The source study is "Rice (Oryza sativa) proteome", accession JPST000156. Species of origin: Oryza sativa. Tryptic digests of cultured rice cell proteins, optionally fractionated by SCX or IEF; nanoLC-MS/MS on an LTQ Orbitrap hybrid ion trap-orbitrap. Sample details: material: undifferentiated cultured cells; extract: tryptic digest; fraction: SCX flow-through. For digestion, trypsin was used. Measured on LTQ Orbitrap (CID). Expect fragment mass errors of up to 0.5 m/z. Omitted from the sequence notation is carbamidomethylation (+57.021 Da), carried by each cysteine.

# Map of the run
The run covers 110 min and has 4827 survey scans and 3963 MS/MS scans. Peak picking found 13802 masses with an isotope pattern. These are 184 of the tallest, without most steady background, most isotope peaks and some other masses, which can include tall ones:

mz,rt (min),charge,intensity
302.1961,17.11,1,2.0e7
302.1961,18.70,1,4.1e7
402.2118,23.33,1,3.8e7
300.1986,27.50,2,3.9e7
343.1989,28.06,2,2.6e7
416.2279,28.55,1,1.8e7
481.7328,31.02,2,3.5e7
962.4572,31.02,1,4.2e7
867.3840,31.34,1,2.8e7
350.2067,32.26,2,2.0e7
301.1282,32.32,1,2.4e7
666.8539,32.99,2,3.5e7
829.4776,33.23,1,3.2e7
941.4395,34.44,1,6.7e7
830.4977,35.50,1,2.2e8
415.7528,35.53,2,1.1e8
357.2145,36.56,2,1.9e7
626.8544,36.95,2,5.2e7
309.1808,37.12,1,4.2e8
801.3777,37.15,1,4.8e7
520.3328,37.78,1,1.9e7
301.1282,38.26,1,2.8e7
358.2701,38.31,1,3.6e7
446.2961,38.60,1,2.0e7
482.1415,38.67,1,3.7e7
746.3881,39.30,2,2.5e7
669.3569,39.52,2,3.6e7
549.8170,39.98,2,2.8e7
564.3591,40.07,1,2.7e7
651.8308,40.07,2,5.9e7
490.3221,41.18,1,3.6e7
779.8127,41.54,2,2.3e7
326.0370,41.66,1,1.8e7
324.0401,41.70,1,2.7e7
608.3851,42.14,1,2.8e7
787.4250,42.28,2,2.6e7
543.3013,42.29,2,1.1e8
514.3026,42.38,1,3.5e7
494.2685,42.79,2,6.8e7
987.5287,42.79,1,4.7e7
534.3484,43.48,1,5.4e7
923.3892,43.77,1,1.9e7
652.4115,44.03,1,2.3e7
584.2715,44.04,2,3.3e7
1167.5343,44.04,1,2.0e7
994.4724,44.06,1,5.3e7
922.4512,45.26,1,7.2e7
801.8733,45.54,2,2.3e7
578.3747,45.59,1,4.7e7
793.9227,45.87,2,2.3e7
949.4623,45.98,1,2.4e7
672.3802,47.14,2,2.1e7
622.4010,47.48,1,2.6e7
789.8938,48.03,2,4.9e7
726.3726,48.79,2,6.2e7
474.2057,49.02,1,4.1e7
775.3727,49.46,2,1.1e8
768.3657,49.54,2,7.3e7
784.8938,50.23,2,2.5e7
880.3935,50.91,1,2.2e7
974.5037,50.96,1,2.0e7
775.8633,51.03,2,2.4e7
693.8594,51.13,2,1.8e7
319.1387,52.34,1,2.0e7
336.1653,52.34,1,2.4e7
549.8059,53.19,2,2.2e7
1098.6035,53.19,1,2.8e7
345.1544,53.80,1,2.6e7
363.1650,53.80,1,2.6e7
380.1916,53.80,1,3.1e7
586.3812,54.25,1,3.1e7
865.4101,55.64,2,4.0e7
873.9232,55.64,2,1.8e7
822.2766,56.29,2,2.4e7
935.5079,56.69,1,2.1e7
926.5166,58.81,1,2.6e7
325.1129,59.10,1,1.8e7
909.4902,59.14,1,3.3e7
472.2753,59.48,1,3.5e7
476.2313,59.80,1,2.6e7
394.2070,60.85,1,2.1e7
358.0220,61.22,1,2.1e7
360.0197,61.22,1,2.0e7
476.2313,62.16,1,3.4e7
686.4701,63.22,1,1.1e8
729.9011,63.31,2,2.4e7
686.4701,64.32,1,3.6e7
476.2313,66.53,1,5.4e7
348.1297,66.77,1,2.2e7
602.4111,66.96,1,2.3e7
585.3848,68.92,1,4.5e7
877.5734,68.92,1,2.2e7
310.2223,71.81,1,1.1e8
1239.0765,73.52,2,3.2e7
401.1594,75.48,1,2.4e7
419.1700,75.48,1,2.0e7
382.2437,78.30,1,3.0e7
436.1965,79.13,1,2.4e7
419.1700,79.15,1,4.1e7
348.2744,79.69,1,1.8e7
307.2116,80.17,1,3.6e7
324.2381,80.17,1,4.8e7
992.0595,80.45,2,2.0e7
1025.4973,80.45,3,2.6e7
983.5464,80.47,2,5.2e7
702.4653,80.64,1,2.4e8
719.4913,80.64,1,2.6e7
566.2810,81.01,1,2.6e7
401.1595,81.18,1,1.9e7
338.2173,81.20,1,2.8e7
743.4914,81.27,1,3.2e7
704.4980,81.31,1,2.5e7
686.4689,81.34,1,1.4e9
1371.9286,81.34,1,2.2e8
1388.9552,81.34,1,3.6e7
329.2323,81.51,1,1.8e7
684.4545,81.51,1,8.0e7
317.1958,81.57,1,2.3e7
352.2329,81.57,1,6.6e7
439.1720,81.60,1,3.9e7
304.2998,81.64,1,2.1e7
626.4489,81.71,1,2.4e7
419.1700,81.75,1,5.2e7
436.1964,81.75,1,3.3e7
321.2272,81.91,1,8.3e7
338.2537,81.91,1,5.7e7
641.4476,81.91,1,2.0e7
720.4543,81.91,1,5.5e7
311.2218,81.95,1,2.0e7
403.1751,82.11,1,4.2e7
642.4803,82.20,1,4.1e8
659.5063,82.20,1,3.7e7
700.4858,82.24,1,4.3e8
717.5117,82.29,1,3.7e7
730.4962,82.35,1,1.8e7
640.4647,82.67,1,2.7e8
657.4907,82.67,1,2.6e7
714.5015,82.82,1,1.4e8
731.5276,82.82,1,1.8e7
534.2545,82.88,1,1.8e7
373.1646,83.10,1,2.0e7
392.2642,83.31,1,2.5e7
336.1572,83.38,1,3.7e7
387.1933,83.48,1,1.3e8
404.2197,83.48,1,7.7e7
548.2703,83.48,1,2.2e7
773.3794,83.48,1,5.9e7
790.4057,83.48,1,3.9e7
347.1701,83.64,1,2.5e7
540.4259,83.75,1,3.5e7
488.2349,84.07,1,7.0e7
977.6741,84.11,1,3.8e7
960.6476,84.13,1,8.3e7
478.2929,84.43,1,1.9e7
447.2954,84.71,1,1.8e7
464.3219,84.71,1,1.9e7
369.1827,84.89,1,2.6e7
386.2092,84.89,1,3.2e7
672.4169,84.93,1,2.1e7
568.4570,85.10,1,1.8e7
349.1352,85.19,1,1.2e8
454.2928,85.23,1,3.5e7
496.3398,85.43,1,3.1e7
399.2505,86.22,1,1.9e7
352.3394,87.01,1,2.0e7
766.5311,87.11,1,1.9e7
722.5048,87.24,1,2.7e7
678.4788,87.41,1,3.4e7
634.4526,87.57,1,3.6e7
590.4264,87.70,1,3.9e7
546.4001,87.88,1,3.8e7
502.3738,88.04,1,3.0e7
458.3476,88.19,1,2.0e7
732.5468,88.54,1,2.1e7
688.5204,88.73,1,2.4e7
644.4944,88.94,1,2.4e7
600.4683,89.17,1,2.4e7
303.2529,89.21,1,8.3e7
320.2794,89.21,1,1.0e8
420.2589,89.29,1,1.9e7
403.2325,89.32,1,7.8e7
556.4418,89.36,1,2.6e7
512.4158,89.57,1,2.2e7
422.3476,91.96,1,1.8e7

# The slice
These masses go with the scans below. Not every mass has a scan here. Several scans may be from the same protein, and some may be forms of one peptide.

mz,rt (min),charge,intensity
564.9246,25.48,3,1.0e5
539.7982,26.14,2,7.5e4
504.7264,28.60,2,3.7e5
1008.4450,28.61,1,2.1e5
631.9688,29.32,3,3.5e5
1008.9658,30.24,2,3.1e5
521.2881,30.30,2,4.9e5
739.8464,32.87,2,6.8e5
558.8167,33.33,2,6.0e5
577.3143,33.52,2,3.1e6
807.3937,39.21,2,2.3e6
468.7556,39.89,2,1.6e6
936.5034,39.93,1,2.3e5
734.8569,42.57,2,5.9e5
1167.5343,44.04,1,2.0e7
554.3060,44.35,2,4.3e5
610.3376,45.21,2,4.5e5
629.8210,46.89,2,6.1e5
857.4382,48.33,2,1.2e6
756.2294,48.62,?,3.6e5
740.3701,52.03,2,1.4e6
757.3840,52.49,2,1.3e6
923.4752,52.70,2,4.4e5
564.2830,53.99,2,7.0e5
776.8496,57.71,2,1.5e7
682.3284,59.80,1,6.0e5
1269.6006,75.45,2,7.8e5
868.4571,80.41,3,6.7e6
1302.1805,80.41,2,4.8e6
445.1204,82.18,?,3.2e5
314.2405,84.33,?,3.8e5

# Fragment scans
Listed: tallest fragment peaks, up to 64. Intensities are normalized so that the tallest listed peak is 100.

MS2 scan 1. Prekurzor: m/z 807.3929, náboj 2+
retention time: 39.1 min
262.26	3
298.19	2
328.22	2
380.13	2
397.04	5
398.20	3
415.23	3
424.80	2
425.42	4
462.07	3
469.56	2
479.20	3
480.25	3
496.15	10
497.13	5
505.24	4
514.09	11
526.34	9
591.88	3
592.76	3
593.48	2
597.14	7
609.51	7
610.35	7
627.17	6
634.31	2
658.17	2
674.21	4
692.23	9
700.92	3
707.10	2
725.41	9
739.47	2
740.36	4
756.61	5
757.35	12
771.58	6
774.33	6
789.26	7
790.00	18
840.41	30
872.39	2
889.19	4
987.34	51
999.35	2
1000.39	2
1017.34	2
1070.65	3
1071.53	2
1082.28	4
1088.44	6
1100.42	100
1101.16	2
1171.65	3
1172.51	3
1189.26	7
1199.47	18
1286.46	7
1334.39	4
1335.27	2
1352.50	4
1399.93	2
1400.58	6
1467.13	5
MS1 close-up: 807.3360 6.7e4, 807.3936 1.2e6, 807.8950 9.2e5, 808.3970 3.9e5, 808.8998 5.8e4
Annotated peaks:
y9+ 1100.42
y8+ 987.34
y7+ 840.41
y10+ 1199.47
b7-NH3+ 757.35
b5+ 514.09
b5-H2O+ 496.15
y4+ 526.34
y6+ 725.41
y12-H2O++ or y12-NH3++ 692.23
y11+ 1286.46
y5+ 597.14
b7+ 774.33
y12+ 1400.58
b10+ 1088.44
b6+ 627.17
b4-H2O+ 397.04
b8+ 889.19
b12+ 1352.50
y9-H2O+ 1082.28
b4+ 415.23
y12++ 700.92
b11-H2O+ 1171.65
b9+ 1017.34
b9-H2O+ 999.35
b8-NH3+ 872.39
Matches:
* VNNSVLFDQATYDK (near certain)
Source protein: 60S ribosomal export protein NMD3 (OsJ_28274, B9FYJ7)

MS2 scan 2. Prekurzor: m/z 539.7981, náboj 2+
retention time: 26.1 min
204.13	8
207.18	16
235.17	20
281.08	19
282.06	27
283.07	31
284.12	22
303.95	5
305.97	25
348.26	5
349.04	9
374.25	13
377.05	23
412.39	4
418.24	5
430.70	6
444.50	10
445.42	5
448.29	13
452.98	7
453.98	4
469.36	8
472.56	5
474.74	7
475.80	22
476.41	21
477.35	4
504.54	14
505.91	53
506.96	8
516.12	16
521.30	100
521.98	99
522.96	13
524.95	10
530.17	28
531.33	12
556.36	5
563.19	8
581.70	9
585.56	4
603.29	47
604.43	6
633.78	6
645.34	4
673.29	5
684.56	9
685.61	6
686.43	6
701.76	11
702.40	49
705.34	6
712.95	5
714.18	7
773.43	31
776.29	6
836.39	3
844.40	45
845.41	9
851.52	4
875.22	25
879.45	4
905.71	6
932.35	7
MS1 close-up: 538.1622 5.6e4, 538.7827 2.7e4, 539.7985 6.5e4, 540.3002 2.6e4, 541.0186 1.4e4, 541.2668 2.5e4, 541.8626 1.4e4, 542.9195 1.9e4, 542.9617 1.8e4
Annotated peaks:
y8+ 702.40
y7+ 603.29
y10+ 844.40
y9+ 773.43
b10+ 875.22
b3+ 305.97
b4+ 377.05
b5+ 476.41
b2+ 235.17
a2+ 207.18
y6+ 516.12
a5+ 448.29
y4+ 374.25
a4+ 349.04
y10+ isotope 845.41
b6+ 563.19
y2+ 204.13
b11+ 932.35
b9+ 776.29
b8+ 705.34
y7+ isotope 604.43
b5+ isotope 477.35
Matches:
* YAAAVSAAAVGK (near certain)
Source protein: ER6 protein (Os01g0303800, A0A8J8XI30)

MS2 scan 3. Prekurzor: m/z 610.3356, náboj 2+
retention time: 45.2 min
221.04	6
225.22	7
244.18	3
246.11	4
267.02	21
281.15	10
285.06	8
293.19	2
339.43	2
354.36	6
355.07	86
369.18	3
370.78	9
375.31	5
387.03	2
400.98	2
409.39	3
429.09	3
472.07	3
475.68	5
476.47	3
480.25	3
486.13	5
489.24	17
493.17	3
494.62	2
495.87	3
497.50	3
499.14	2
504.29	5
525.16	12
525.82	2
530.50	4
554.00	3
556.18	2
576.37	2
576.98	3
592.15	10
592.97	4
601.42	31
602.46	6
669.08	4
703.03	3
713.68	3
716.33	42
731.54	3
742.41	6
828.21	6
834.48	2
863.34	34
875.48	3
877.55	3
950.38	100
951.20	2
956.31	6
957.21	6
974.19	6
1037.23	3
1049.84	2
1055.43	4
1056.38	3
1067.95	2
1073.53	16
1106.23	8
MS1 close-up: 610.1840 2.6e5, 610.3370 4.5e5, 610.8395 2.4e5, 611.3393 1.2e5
Annotated peaks:
y8+ 950.38
y6+ 716.33
y7+ 863.34
precursor-H2O++ 601.42
y4+ 489.24
b10+ 1073.53
y9++ 525.16
y10+ 1106.23
b9-H2O+ 956.31
b5-H2O+ 486.13
b5+ 504.29
y3+ 375.31
b10-H2O+ 1055.43
y2+ 246.11
y4-NH3+ 472.07
y8+ isotope 951.20
Matches:
* LGVSFNLNEVK (near certain)
Source protein: Probable 4-hydroxy-tetrahydrodipicolinate reductase 1, chloroplastic (DAPB1, Q67W29)

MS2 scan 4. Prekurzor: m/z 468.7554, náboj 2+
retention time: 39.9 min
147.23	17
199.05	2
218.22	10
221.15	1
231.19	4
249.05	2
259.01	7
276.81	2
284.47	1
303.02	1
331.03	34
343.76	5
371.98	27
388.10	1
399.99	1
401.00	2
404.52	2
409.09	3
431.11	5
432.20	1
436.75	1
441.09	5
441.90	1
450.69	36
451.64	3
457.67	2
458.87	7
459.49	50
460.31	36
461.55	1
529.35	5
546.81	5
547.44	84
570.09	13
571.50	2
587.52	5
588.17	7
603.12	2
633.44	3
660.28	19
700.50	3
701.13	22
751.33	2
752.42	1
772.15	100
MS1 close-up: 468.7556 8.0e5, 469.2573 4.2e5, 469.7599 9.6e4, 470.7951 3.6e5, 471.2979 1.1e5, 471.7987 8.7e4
Annotated peaks:
y5+ 547.44
precursor-H2O++ 459.49
y3+ or y6++ 331.03
b3-H2O+ 371.98
b6-H2O+ 701.13
y6+ 660.28
y1+ 147.23
y2+ 218.22
b5-H2O+ 588.17
b2-H2O+ 259.01
y5-H2O+ 529.35
Matches:
* EFLSELAK (near certain)
Source protein: Pyruvate decarboxylase 2 (PDC2, Q10MW3)

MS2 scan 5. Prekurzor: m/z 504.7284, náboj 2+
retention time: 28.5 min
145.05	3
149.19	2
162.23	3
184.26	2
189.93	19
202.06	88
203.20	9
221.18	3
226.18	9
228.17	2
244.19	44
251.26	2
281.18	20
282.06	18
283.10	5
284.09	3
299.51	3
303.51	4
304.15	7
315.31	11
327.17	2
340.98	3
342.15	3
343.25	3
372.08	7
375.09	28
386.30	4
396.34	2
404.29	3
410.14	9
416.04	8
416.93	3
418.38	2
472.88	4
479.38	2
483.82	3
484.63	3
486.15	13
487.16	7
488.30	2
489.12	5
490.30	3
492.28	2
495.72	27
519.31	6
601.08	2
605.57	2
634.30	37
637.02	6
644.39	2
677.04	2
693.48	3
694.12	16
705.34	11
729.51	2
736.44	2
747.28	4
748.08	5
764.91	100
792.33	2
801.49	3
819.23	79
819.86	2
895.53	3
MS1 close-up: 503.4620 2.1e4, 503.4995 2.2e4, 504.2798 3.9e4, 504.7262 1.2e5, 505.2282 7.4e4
Annotated peaks:
y8+ 819.23
y2+ 244.19
y6+ 634.30
b3+ 375.09
precursor-H2O++ 495.72
b1+ 189.93
b6+ 694.12
y7+ 705.34
y3+ 315.31
y2-H2O+ 226.18
y8++ 410.14
y4+ 372.08
b2+ 304.15
y5+ 519.31
b7-H2O+ 747.28
y8-H2O+ 801.49
Matches:
* [Acetyl]-M[Oxidation]NADFGAPK (near certain)
Source protein: Pyrophosphate--fructose 6-phosphate 1-phosphotransferase subunit alpha (P0410E11.122, B9G0G9)

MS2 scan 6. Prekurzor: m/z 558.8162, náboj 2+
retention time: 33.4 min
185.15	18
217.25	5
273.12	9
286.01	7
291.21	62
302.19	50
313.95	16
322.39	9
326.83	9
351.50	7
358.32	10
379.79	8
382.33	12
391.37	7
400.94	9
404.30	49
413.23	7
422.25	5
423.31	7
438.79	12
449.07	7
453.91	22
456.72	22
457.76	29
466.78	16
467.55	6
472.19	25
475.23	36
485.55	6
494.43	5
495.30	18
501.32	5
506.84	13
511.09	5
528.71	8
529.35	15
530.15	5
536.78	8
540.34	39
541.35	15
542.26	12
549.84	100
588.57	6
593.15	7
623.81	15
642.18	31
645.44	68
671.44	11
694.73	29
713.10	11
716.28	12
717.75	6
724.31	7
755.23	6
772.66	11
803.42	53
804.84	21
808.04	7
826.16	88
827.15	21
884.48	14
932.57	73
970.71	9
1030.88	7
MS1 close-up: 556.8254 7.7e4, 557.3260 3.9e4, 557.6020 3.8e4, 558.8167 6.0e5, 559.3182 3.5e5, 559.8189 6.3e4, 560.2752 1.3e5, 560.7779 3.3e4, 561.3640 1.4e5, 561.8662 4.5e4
Annotated peaks:
precursor-H2O++ 549.84
y10+ 932.57
y7+ 645.44
y3+ 291.21
y9+ 803.42
y4+ 404.30
y5+ 475.23
b7+ 642.18
b5+ 472.19
b2+ 185.15
y10++ 466.78
b6+ 529.35
y8+ 716.28
b11+ 970.71
y3-H2O+ 273.12
b4+ 400.94
y2-NH3+ 217.25
a6+ 501.32
b6+ isotope 530.15
Matches:
* ALESAGLALGSK (near certain)
Source protein: 3-oxoacyl-[acyl-carrier-protein] synthase (Os06g0196600, A0A0P0WU44)

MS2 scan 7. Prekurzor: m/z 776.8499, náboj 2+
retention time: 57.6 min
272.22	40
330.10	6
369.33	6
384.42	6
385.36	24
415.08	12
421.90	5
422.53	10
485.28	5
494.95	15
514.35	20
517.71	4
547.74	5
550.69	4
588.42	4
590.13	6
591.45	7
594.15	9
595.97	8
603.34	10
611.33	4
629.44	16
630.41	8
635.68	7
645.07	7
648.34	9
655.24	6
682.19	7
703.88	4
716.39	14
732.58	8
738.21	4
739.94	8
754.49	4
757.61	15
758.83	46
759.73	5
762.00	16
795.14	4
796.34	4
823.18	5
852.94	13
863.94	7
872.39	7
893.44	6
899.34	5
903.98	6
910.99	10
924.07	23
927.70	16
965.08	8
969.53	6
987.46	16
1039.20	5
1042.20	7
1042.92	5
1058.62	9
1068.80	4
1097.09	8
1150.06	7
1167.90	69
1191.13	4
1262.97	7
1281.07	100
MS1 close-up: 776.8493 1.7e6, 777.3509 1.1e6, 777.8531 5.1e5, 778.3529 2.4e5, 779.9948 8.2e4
Annotated peaks:
y2+ 272.22
y3+ 385.36
y4+ 514.35
y5+ 629.44
y9+ 987.46
y7+ 757.61
y11++ 603.34
y10+ 1058.62
y5+ isotope 630.41
y8+ 872.39
y9-H2O+ 969.53
b3-H2O+ 330.10
y5-H2O+ 611.33
Matches:
* [Acetyl]-ASFFADDGADELPR (near certain)
Source protein: Clathrin light chain 1 (Os04g0679100, Q7XKE9)

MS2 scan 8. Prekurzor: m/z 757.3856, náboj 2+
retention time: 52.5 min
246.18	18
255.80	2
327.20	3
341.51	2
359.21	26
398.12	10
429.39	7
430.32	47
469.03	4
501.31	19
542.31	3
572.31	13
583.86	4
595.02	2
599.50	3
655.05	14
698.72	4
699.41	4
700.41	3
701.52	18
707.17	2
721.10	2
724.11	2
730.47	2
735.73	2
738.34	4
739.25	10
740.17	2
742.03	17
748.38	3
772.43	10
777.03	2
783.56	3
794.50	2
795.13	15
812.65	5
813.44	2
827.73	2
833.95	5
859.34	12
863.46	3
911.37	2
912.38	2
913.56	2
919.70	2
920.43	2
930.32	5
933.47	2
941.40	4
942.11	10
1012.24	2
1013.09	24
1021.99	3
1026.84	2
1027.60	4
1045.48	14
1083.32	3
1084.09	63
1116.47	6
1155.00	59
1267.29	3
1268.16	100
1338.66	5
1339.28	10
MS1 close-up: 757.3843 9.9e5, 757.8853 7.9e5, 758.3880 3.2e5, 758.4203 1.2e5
Annotated peaks:
b13+ 1084.09
y4+ or y9++ 430.32
y3+ 359.21
b12+ 1013.09
y5+ 501.31
y2+ 246.18
b9+ 742.03
b10-H2O+ 795.13
y11+ 1045.48
b8+ 655.05
y6+ 572.31
y9+ 859.34
b11+ 942.11
b16+ 1339.28
b5+ 398.12
y8+ 772.43
y12+ 1116.47
y10+ 930.32
b6+ 469.03
b4+ 327.20
precursor-H2O++ 748.38
Matches:
* [Acetyl]-AAAAAADASAEAAAIAR (near certain)
Source protein: OSJNBa0011F23.10 protein (OsJ_16477, A0A979HKR4)

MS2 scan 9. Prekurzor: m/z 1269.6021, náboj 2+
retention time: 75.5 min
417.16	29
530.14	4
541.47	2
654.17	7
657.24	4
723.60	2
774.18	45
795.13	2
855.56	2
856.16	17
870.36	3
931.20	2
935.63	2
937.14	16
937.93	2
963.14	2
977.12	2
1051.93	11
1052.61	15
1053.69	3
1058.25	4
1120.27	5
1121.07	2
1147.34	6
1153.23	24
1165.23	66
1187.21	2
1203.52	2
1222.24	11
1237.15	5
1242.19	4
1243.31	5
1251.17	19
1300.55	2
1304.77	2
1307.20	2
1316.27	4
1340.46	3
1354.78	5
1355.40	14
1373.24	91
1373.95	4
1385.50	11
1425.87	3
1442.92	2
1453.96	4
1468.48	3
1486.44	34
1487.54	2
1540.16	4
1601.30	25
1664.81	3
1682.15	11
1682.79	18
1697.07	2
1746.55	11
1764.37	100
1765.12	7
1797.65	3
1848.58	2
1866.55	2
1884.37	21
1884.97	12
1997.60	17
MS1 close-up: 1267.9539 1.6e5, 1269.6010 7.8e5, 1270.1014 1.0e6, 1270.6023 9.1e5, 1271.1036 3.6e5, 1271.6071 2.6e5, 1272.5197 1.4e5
Annotated peaks:
b15+ 1764.37
y12+ 1373.24
b10+ 1165.23
y7+ 774.18
y13+ 1486.44
y4+ 417.16
b14+ 1601.30
y10+ 1153.23
y15+ 1682.79
b7+ 856.16
y18+ 1997.60
y8+ 937.14
y9+ or b9+ 1052.61
y12-H2O+ 1355.40
b12+ 1385.50
b11+ 1222.24
b15-H2O+ 1746.55
b5+ 654.17
b10-H2O+ 1147.34
y5+ 530.14
y11+ 1316.27
y16+ 1797.65
y13+ isotope 1487.54
y17-H2O+ 1866.55
Matches:
* ETFYISDPVIGYTDYPFLPSDV (near certain)
Source protein: Putative 12-oxophytodienoate reductase 11 (OPR11, B9FSC8)

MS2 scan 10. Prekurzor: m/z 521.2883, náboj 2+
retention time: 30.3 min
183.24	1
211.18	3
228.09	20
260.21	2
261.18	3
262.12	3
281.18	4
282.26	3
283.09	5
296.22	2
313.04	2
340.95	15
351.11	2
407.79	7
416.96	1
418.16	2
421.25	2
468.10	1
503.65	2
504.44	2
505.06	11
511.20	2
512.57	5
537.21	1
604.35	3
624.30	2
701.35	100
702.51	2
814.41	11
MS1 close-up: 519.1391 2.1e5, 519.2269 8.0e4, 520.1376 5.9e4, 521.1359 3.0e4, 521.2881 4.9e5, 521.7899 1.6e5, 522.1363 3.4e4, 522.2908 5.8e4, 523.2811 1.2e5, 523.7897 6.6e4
Annotated peaks:
y7+ 701.35
b2+ 228.09
y8+ 814.41
y5+ 505.06
y8++ 407.79
y6+ 604.35
b2-NH3+ 211.18
y4+ 418.16
y7+ isotope 702.51
b6+ 624.30
b4-NH3+ 421.25
Matches:
* LNIPVSGGER (near certain)
Source protein: Os05g0349500 protein (Os05g0349500, B9FH06)

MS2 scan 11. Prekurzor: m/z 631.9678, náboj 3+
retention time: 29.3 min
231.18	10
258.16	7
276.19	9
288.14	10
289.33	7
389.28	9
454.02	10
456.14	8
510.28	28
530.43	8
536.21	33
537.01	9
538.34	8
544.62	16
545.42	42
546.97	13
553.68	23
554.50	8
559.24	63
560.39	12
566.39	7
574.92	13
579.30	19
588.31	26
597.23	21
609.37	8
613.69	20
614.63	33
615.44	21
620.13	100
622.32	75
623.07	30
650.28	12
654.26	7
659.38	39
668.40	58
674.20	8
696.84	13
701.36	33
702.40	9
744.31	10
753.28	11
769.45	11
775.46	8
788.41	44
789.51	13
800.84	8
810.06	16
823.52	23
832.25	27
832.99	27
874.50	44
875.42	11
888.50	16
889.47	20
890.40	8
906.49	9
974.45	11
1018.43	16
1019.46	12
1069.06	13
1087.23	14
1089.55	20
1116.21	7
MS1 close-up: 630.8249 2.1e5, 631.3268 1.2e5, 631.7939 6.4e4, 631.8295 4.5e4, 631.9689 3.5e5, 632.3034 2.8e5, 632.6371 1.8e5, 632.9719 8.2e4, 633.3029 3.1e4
Annotated peaks:
y5+ 559.24
b13++ 668.40
y8+ 788.41
b17++ 874.50
b13-H2O++ 659.38
y7+ 701.36
y15+++ 536.21
b9++ 510.28
y16++ 832.25
b11-H2O++ 588.31
b10++ 553.68
y16-H2O++ 823.52
b11++ 597.23
b16++ 810.06
y8+ isotope 789.51
b14++ 696.84
b15++ 753.28
b2+ 231.18
b15-H2O++ 744.31
b3+ 288.14
y7+ isotope 702.40
y3+ 389.28
y2+ 276.19
b7+ 775.46
b16-H2O++ 800.84
y2-H2O+ 258.16
Matches:
* TEGKETEEDSSAAGLLEK (near certain)
Source protein: Os05g0350600 protein (Os05g0350600, Q0DIY4)

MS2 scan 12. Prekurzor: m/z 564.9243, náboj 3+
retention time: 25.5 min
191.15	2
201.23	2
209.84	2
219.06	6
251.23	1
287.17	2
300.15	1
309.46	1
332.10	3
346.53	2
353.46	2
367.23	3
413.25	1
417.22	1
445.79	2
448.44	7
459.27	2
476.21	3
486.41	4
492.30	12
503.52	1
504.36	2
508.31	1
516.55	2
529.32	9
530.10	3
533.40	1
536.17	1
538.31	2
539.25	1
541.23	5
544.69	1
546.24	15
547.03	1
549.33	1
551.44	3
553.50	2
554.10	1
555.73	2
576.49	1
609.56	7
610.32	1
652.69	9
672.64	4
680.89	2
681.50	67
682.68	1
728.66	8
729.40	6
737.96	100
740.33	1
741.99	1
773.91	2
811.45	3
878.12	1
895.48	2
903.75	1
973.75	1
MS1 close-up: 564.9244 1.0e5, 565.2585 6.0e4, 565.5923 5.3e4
Annotated peaks:
y13++ 737.96
y12++ 681.50
y13+++ 492.30
y11++ 652.69
y10++ 609.56
b2+ 219.06
b5+ 476.21
b3+ 332.10
y14++ 811.45
y7++ 459.27
a2+ 191.15
Matches:
* AFLGSVSNHCAQNCK (near certain)
Source protein: ER6 protein (Os01g0303800, A0A8J8XI30)

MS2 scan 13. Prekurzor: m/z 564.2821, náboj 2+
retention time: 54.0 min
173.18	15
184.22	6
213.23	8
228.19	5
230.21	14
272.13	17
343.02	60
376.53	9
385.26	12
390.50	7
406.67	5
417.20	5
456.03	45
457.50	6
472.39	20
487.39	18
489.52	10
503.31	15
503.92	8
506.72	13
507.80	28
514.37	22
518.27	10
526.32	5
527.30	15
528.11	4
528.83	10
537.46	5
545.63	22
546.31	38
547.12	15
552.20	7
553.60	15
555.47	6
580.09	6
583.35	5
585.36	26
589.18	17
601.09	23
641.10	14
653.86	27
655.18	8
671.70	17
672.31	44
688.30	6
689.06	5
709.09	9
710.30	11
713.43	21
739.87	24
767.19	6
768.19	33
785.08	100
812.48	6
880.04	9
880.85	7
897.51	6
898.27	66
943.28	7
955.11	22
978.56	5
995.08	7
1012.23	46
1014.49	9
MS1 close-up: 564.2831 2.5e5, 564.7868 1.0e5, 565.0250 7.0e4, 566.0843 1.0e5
Annotated peaks:
b7+ 785.08
b8+ 898.27
y4+ 343.02
b10+ 1012.23
y5+ 456.03
b6+ 672.31
b7-NH3+ 768.19
b5+ 601.09
y6+ 527.30
y7+ 641.10
b6-NH3+ 655.18
b7-H2O+ 767.19
y6+ isotope 528.11
Matches:
* EDIENAILGGP (near certain)
Source protein: Os05g0569200 protein (Os05g0569200, B9FI74)

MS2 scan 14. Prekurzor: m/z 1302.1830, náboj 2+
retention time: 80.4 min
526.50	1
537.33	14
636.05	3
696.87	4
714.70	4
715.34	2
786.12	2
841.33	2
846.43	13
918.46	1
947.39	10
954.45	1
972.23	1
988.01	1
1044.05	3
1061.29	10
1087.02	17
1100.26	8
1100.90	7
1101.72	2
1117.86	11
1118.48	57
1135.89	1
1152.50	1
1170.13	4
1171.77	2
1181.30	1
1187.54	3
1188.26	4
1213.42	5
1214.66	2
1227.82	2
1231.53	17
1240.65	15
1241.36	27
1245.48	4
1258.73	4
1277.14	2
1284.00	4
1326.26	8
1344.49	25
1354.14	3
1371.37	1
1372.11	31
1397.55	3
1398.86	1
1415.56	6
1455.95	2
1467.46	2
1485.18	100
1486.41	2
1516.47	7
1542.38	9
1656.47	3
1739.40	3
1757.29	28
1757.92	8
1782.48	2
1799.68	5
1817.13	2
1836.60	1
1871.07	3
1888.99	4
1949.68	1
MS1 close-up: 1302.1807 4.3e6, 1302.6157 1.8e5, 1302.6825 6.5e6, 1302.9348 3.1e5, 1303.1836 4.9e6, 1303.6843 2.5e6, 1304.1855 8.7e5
Annotated peaks:
y10+ 1118.48
b13-H2O+ 1241.36
y12+ 1344.49
y11+ 1231.53
b11+ 1087.02
y4+ 537.33
y7+ 846.43
y9+ 1061.29
y8+ 947.39
b16+ 1542.38
b18+ 1757.92
y13+ 1415.56
y11-H2O+ 1213.42
y17-H2O+ 1799.68
y18+ 1888.99
y24++ 1245.48
b12+ 1188.26
y13-H2O+ 1397.55
y5+ 636.05
b17+ 1656.47
b8+ 786.12
b15-H2O+ 1467.46
b7+ 715.34
Matches:
* [Acetyl]-AESGQSIASDVTALIGNTPLVYLNK (near certain)
Source protein: Cysteine synthase (RCS3, Q9XEA8)

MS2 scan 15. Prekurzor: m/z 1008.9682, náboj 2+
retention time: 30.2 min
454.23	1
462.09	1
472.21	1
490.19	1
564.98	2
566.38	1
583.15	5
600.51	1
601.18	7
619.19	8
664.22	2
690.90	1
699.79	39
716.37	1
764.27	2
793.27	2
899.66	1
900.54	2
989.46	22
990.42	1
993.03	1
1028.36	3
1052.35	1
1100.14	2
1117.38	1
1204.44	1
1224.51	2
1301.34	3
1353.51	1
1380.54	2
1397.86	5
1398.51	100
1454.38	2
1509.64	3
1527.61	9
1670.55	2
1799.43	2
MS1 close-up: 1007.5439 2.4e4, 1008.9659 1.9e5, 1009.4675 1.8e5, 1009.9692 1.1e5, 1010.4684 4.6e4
Annotated peaks:
y13+ 1398.51
y13++ 699.79
y9+ 989.46
y14+ 1527.61
b6+ 619.19
b6-H2O+ 601.18
y14-H2O+ 1509.64
b10+ 1028.36
b12+ 1224.51
y7+ 793.27
y6+ 664.22
y13-H2O+ 1380.54
b13+ 1353.51
y9+ isotope 990.42
Matches:
* SSDSIEPPSQPVETTDEAK (near certain)
Source protein: Os05g0349500 protein (Os05g0349500, B9FH06)

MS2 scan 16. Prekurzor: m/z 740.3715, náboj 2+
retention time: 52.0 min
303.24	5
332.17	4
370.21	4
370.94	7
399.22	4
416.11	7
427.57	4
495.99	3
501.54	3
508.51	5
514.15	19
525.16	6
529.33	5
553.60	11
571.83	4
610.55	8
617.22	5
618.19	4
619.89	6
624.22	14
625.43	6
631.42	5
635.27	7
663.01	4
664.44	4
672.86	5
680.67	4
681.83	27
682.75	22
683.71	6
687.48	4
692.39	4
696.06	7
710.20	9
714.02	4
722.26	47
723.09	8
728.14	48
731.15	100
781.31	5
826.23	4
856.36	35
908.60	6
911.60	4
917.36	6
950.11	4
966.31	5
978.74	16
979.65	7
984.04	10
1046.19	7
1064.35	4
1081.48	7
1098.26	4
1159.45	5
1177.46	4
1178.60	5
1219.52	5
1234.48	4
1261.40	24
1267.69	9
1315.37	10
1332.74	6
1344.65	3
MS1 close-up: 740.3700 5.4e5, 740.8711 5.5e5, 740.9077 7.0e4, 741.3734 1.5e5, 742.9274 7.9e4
Annotated peaks:
precursor-H2O++ 731.15
b7+ 728.14
b8+ 856.36
b11+ 1261.40
b5+ 514.15
y5+ 624.22
b7-H2O+ 710.20
y9-NH3+ 1064.35
y10-NH3+ 1177.46
b4+ 399.22
b12-H2O+ 1344.65
Matches:
* GLDIDTIQQNYTV (very likely)
Source protein: Plasma membrane ATPase (Os04g0656100, Q7XPY2)

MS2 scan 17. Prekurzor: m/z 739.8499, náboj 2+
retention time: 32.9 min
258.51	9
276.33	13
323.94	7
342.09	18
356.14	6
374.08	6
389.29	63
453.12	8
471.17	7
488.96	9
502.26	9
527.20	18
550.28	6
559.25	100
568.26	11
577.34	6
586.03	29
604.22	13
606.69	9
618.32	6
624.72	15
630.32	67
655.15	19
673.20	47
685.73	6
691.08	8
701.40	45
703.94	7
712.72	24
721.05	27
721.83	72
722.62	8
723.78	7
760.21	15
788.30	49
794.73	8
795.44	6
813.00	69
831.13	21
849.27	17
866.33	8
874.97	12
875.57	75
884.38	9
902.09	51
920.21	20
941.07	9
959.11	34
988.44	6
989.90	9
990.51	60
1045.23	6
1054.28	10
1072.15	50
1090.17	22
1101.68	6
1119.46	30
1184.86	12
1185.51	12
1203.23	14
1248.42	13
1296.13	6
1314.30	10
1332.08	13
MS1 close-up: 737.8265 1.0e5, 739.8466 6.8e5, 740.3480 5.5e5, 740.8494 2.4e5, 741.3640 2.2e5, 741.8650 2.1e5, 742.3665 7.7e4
Relative to scan 11, the neutral mass is about 415.20 Da lighter. Shared peaks include scan 11's y2+, y3+, y5+, y7+ and y8+. Shifted by that mass, divided by the ion's charge: that scan's y16++ to 624.72 (y12++ here).
Annotated peaks:
y5+ 559.25
y9+ 875.57
y6+ 630.32
y3+ 389.29
y10+ 990.51
y8+ 788.30
b6-H2O+ 673.20
y7+ 701.40
y11+ 1119.46
b5-H2O+ 586.03
b11+ 1090.17
b8-H2O+ 831.13
b9+ 920.21
b3-H2O+ 342.09
b8+ 849.27
y12++ 624.72
b7-H2O+ 760.21
b12+ 1203.23
y12+ 1248.42
b5+ 604.22
y2+ 276.33
b12-H2O+ 1185.51
b4+ 488.96
y4+ 502.26
b6+ 691.08
b4-H2O+ 471.17
y11-H2O+ 1101.68
Matches:
* ETEEDSSAAGLLEK (near certain)
Source protein: Os05g0350600 protein (Os05g0350600, Q0DIY4)

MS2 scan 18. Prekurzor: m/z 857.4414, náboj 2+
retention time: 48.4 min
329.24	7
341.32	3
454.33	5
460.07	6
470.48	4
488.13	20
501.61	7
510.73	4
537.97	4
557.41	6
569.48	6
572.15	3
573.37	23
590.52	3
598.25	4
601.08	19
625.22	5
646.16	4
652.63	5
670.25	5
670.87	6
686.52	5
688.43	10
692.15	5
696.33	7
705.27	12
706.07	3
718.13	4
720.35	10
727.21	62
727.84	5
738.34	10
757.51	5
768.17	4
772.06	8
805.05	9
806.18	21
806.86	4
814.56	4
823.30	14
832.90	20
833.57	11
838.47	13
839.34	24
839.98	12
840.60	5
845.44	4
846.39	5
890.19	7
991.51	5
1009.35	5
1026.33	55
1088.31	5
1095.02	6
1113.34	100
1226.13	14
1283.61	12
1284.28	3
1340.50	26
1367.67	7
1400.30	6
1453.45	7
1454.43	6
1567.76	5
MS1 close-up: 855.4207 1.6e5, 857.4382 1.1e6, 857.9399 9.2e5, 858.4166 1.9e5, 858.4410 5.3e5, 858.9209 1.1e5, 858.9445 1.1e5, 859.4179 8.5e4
Annotated peaks:
y10+ 1113.34
y14++ 727.21
y9+ 1026.33
y13+ 1340.50
a6+ 573.37
y7+ 806.18
b5+ 488.13
b6+ 601.08
a8+ 823.30
y12+ 1283.61
y6+ 705.27
b7+ 688.43
b13+ 1367.67
y14+ 1453.45
y13++ 670.87
a5+ 460.07
b15+ 1567.76
y8-NH3+ 846.39
b7-H2O+ 670.25
b10-H2O+ 991.51
y6+ isotope 706.07
y5-H2O+ 572.15
Matches:
* LFIGGISYGTDDQSLK (near certain)
Source protein: Os10g0321700 protein (LOC_Os10g17454, Q109W0)

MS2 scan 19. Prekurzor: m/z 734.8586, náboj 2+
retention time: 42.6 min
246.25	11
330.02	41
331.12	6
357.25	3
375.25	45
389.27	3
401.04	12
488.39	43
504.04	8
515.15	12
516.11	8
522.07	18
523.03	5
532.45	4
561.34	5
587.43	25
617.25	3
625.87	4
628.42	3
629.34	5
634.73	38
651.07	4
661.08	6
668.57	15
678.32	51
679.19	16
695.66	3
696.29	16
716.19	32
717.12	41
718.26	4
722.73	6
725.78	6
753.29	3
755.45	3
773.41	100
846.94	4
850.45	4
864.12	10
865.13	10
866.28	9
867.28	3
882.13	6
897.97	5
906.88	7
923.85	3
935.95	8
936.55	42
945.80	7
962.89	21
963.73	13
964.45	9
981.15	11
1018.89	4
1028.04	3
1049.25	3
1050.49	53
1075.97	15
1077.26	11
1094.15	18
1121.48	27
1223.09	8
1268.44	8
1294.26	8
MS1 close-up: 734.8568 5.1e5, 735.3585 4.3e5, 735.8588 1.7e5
Annotated peaks:
y7+ 773.41
y9+ 1050.49
b6-H2O+ 678.32
y3+ 375.25
y4+ 488.39
y8+ 936.55
b3-H2O+ 330.02
y11++ 634.73
y6+ 716.19
y10+ 1121.48
y5+ 587.43
b6+ 696.29
b6-H2O+ isotope 679.19
b5-H2O+ 515.15
b4-H2O+ 401.04
y2+ 246.25
b9-NH3+ 964.45
y10++ 561.34
b7+ 753.29
y7-H2O+ 755.45
y3-H2O+ 357.25
Matches:
* EAFANYGEVIEAR (near certain)
Source protein: Os10g0321700 protein (LOC_Os10g17454, Q109W0)

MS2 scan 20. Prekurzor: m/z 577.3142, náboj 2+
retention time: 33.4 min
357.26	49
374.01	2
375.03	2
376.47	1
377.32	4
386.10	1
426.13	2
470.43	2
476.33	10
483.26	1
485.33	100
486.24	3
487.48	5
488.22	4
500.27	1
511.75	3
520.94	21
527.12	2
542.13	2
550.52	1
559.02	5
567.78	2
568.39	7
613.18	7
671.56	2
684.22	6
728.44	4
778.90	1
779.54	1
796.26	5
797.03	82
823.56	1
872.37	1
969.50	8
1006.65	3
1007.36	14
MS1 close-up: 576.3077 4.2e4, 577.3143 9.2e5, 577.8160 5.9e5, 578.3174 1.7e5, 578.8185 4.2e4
Annotated peaks:
y11++ 485.33
y3+ 357.26
y12++ 520.94
b12+ 1007.36
y11-H2O++ 476.33
y11+ 969.50
precursor-H2O++ 568.39
b9+ 684.22
y8+ 728.44
y12-H2O++ 511.75
a7+ 542.13
y4+ 470.43
b5+ 426.13
Matches:
* [Acetyl]-AAPGSGSGGIPIK (near certain)
Source protein: Heat shock factor binding protein (Os06g0274000, Q0DCY7)

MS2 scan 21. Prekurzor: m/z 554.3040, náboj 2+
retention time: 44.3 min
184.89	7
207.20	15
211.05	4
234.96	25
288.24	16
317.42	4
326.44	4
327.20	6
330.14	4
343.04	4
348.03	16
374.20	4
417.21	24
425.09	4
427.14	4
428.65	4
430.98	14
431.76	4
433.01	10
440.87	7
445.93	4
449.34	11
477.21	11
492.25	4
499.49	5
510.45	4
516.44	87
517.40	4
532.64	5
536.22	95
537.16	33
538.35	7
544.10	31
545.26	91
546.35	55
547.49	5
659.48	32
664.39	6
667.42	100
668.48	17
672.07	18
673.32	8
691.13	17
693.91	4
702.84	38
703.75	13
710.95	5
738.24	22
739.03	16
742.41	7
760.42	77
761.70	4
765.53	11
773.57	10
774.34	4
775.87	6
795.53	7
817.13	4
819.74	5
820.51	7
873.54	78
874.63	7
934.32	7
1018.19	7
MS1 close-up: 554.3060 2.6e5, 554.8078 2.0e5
Annotated peaks:
precursor-H2O++ 545.26
y7+ 873.54
y6+ 760.42
y4+ 546.35
y5+ 659.48
b2+ 234.96
y3+ 417.21
b6+ 691.13
y2+ 288.24
b3+ 348.03
a2+ 207.20
b4+ 449.34
b7+ 820.51
y7+ isotope 874.63
y6-H2O+ 742.41
y4+ isotope 547.49
Matches:
* AYLTLEELR (near certain)
Source protein: Prefoldin-related KE2-like (OSJNBa0035A24.10, Q6K4Y6)

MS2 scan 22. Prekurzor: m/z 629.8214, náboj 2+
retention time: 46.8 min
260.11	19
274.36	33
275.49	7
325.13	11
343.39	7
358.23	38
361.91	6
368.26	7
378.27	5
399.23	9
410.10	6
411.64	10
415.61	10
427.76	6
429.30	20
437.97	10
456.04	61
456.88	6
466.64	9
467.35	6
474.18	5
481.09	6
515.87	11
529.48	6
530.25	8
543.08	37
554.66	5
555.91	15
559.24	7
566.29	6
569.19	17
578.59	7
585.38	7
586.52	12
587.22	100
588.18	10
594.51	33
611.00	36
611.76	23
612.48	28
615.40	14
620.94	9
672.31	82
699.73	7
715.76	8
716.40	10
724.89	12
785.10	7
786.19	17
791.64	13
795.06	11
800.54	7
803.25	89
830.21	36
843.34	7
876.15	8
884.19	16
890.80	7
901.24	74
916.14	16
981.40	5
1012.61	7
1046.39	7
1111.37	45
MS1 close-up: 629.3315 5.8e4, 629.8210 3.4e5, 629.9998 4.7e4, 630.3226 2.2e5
Annotated peaks:
b6+ 587.22
y7+ 803.25
y6+ 672.31
b9+ 901.24
b5+ 456.04
b11+ 1111.37
y3+ 358.23
y5+ 543.08
b8+ 830.21
y4+ 429.30
b6-H2O+ 569.19
y7-NH3+ 786.19
b9-NH3+ 884.19
y8+ 916.14
b4-H2O+ 325.13
b5-H2O+ 437.97
b7+ 716.40
b6+ isotope 588.18
precursor-H2O++ 620.94
a6+ 559.24
y7-H2O+ 785.10
b5+ isotope 456.88
b10-NH3+ 981.40
Matches:
* LSAAIMENAPLE (near certain)
Source protein: Expressed protein, 5'-partial (OSJNBa0056E06.1, Q75HB3)

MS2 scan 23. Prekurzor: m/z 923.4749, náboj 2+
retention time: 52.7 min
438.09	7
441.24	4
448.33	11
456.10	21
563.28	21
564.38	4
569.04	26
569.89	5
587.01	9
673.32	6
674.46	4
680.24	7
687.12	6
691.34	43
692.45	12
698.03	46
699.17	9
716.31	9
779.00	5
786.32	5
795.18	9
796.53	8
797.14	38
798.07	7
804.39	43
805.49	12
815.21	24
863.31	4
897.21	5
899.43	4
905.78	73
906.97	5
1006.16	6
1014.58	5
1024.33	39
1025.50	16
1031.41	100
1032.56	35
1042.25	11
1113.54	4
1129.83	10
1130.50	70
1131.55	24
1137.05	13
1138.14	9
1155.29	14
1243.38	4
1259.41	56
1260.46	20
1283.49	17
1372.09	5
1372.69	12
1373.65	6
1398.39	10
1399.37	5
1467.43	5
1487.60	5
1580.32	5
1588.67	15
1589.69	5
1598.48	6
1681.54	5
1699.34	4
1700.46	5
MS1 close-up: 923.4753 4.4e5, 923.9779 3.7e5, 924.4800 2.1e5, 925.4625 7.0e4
Annotated peaks:
y9+ 1031.41
y10+ 1130.50
y11+ 1259.41
b6-H2O+ 698.03
y7+ 804.39
y6+ 691.34
b9-H2O+ 1024.33
b7-H2O+ 797.14
y9+ isotope 1032.56
b5-H2O+ 569.04
b7+ 815.21
y10+ isotope 1131.55
b4-H2O+ 456.10
y5+ 563.28
y11+ isotope 1260.46
b11+ 1283.49
b9-H2O+ isotope 1025.50
y14+ 1588.67
b10+ 1155.29
y12+ 1372.69
y6+ isotope 692.45
y7+ isotope 805.49
b9+ 1042.25
y4+ 448.33
b12+ 1398.39
b6+ 716.31
b5+ 587.01
y14++ 795.18
y6-H2O+ 673.32
b14+ 1598.48
y12+ isotope 1373.65
b15-H2O+ 1681.54
y13+ 1487.60
b5-H2O+ isotope 569.89
b13-H2O+ 1467.43
y14+ isotope 1589.69
b12+ isotope 1399.37
y7-H2O+ 786.32
y8-H2O+ 899.43
y5+ isotope 564.38
y10-NH3+ 1113.54
Matches:
* EQTDLEVNLLQDSLTK (near certain)
Source protein: Os10g0488100 protein (LOC_Os10g34670, Q7XD74)

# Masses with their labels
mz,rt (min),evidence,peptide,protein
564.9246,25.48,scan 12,AFLGSVSNHCAQNCK,ER6 protein (A0A8J8XI30)
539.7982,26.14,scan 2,YAAAVSAAAVGK,ER6 protein (A0A8J8XI30)
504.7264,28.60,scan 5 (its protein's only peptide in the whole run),[Acetyl]-M[Oxidation]NADFGAPK,Pyrophosphate--fructose 6-phosphate 1-phosphotransferase subunit alpha (B9G0G9) (rests on one peptide)
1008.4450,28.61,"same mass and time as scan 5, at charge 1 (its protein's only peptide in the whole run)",[Acetyl]-M[Oxidation]NADFGAPK,Pyrophosphate--fructose 6-phosphate 1-phosphotransferase subunit alpha (B9G0G9) (rests on one peptide)
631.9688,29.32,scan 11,TEGKETEEDSSAAGLLEK,Os05g0350600 protein (Q0DIY4)
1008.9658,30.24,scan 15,SSDSIEPPSQPVETTDEAK,Os05g0349500 protein (B9FH06)
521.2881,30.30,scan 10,LNIPVSGGER,Os05g0349500 protein (B9FH06)
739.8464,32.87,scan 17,ETEEDSSAAGLLEK,Os05g0350600 protein (Q0DIY4)
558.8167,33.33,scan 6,ALESAGLALGSK,3-oxoacyl-[acyl-carrier-protein] synthase (A0A0P0WU44)
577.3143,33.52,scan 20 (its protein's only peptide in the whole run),[Acetyl]-AAPGSGSGGIPIK,Heat shock factor binding protein (Q0DCY7) (rests on one peptide)
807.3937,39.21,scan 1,VNNSVLFDQATYDK,60S ribosomal export protein NMD3 (B9FYJ7)
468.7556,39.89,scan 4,EFLSELAK,PDC2
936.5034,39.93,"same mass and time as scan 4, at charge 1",EFLSELAK,PDC2
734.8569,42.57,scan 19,EAFANYGEVIEAR,Os10g0321700 protein (Q109W0)
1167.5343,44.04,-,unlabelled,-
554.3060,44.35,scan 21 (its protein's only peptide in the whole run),AYLTLEELR,Prefoldin-related KE2-like (Q6K4Y6) (rests on one peptide)
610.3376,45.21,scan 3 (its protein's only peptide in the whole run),LGVSFNLNEVK,DAPB1 (rests on one peptide)
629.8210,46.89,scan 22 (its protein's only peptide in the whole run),LSAAIMENAPLE,"Expressed protein, 5'-partial (Q75HB3) (rests on one peptide)"
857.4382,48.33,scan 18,LFIGGISYGTDDQSLK,Os10g0321700 protein (Q109W0)
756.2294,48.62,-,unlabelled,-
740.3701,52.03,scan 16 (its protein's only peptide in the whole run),GLDIDTIQQNYTV,Os04g0656100 (rests on one peptide)
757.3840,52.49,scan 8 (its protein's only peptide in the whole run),[Acetyl]-AAAAAADASAEAAAIAR,OSJNBa0011F23.10 protein (A0A979HKR4) (rests on one peptide)
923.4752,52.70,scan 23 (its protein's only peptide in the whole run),EQTDLEVNLLQDSLTK,Os10g0488100 protein (Q7XD74) (rests on one peptide)
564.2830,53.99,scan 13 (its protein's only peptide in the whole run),EDIENAILGGP,Os05g0569200 protein (B9FI74) (rests on one peptide)
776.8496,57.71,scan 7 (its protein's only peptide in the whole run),[Acetyl]-ASFFADDGADELPR,Os04g0679100 (rests on one peptide)
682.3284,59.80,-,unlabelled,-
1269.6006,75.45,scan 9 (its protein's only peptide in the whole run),ETFYISDPVIGYTDYPFLPSDV,OPR11 (rests on one peptide)
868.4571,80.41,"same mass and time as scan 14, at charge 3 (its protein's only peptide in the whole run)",[Acetyl]-AESGQSIASDVTALIGNTPLVYLNK,RCS3 (rests on one peptide)
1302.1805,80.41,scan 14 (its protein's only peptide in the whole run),[Acetyl]-AESGQSIASDVTALIGNTPLVYLNK,RCS3 (rests on one peptide)
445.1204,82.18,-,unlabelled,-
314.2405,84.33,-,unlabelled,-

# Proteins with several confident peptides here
- Scans 2 and 12: 2 peptides of ER6 protein (Os01g0303800, A0A8J8XI30). These scans cover residues 96-107 and 158-172 of its 182 residues.
- Scans 10 and 15: 2 peptides of Os05g0349500 protein (Os05g0349500, B9FH06). These scans cover residues 149-167 and 371-380 of its 472 residues.
- Scans 11 and 17: 2 peptides of Os05g0350600 protein (Os05g0350600, Q0DIY4). These scans cover residues 170-187 of its 220 residues.
- Scans 18 and 19: 2 peptides of Os10g0321700 protein (LOC_Os10g17454, Q109W0). These scans cover residues 33-61 of its 317 residues.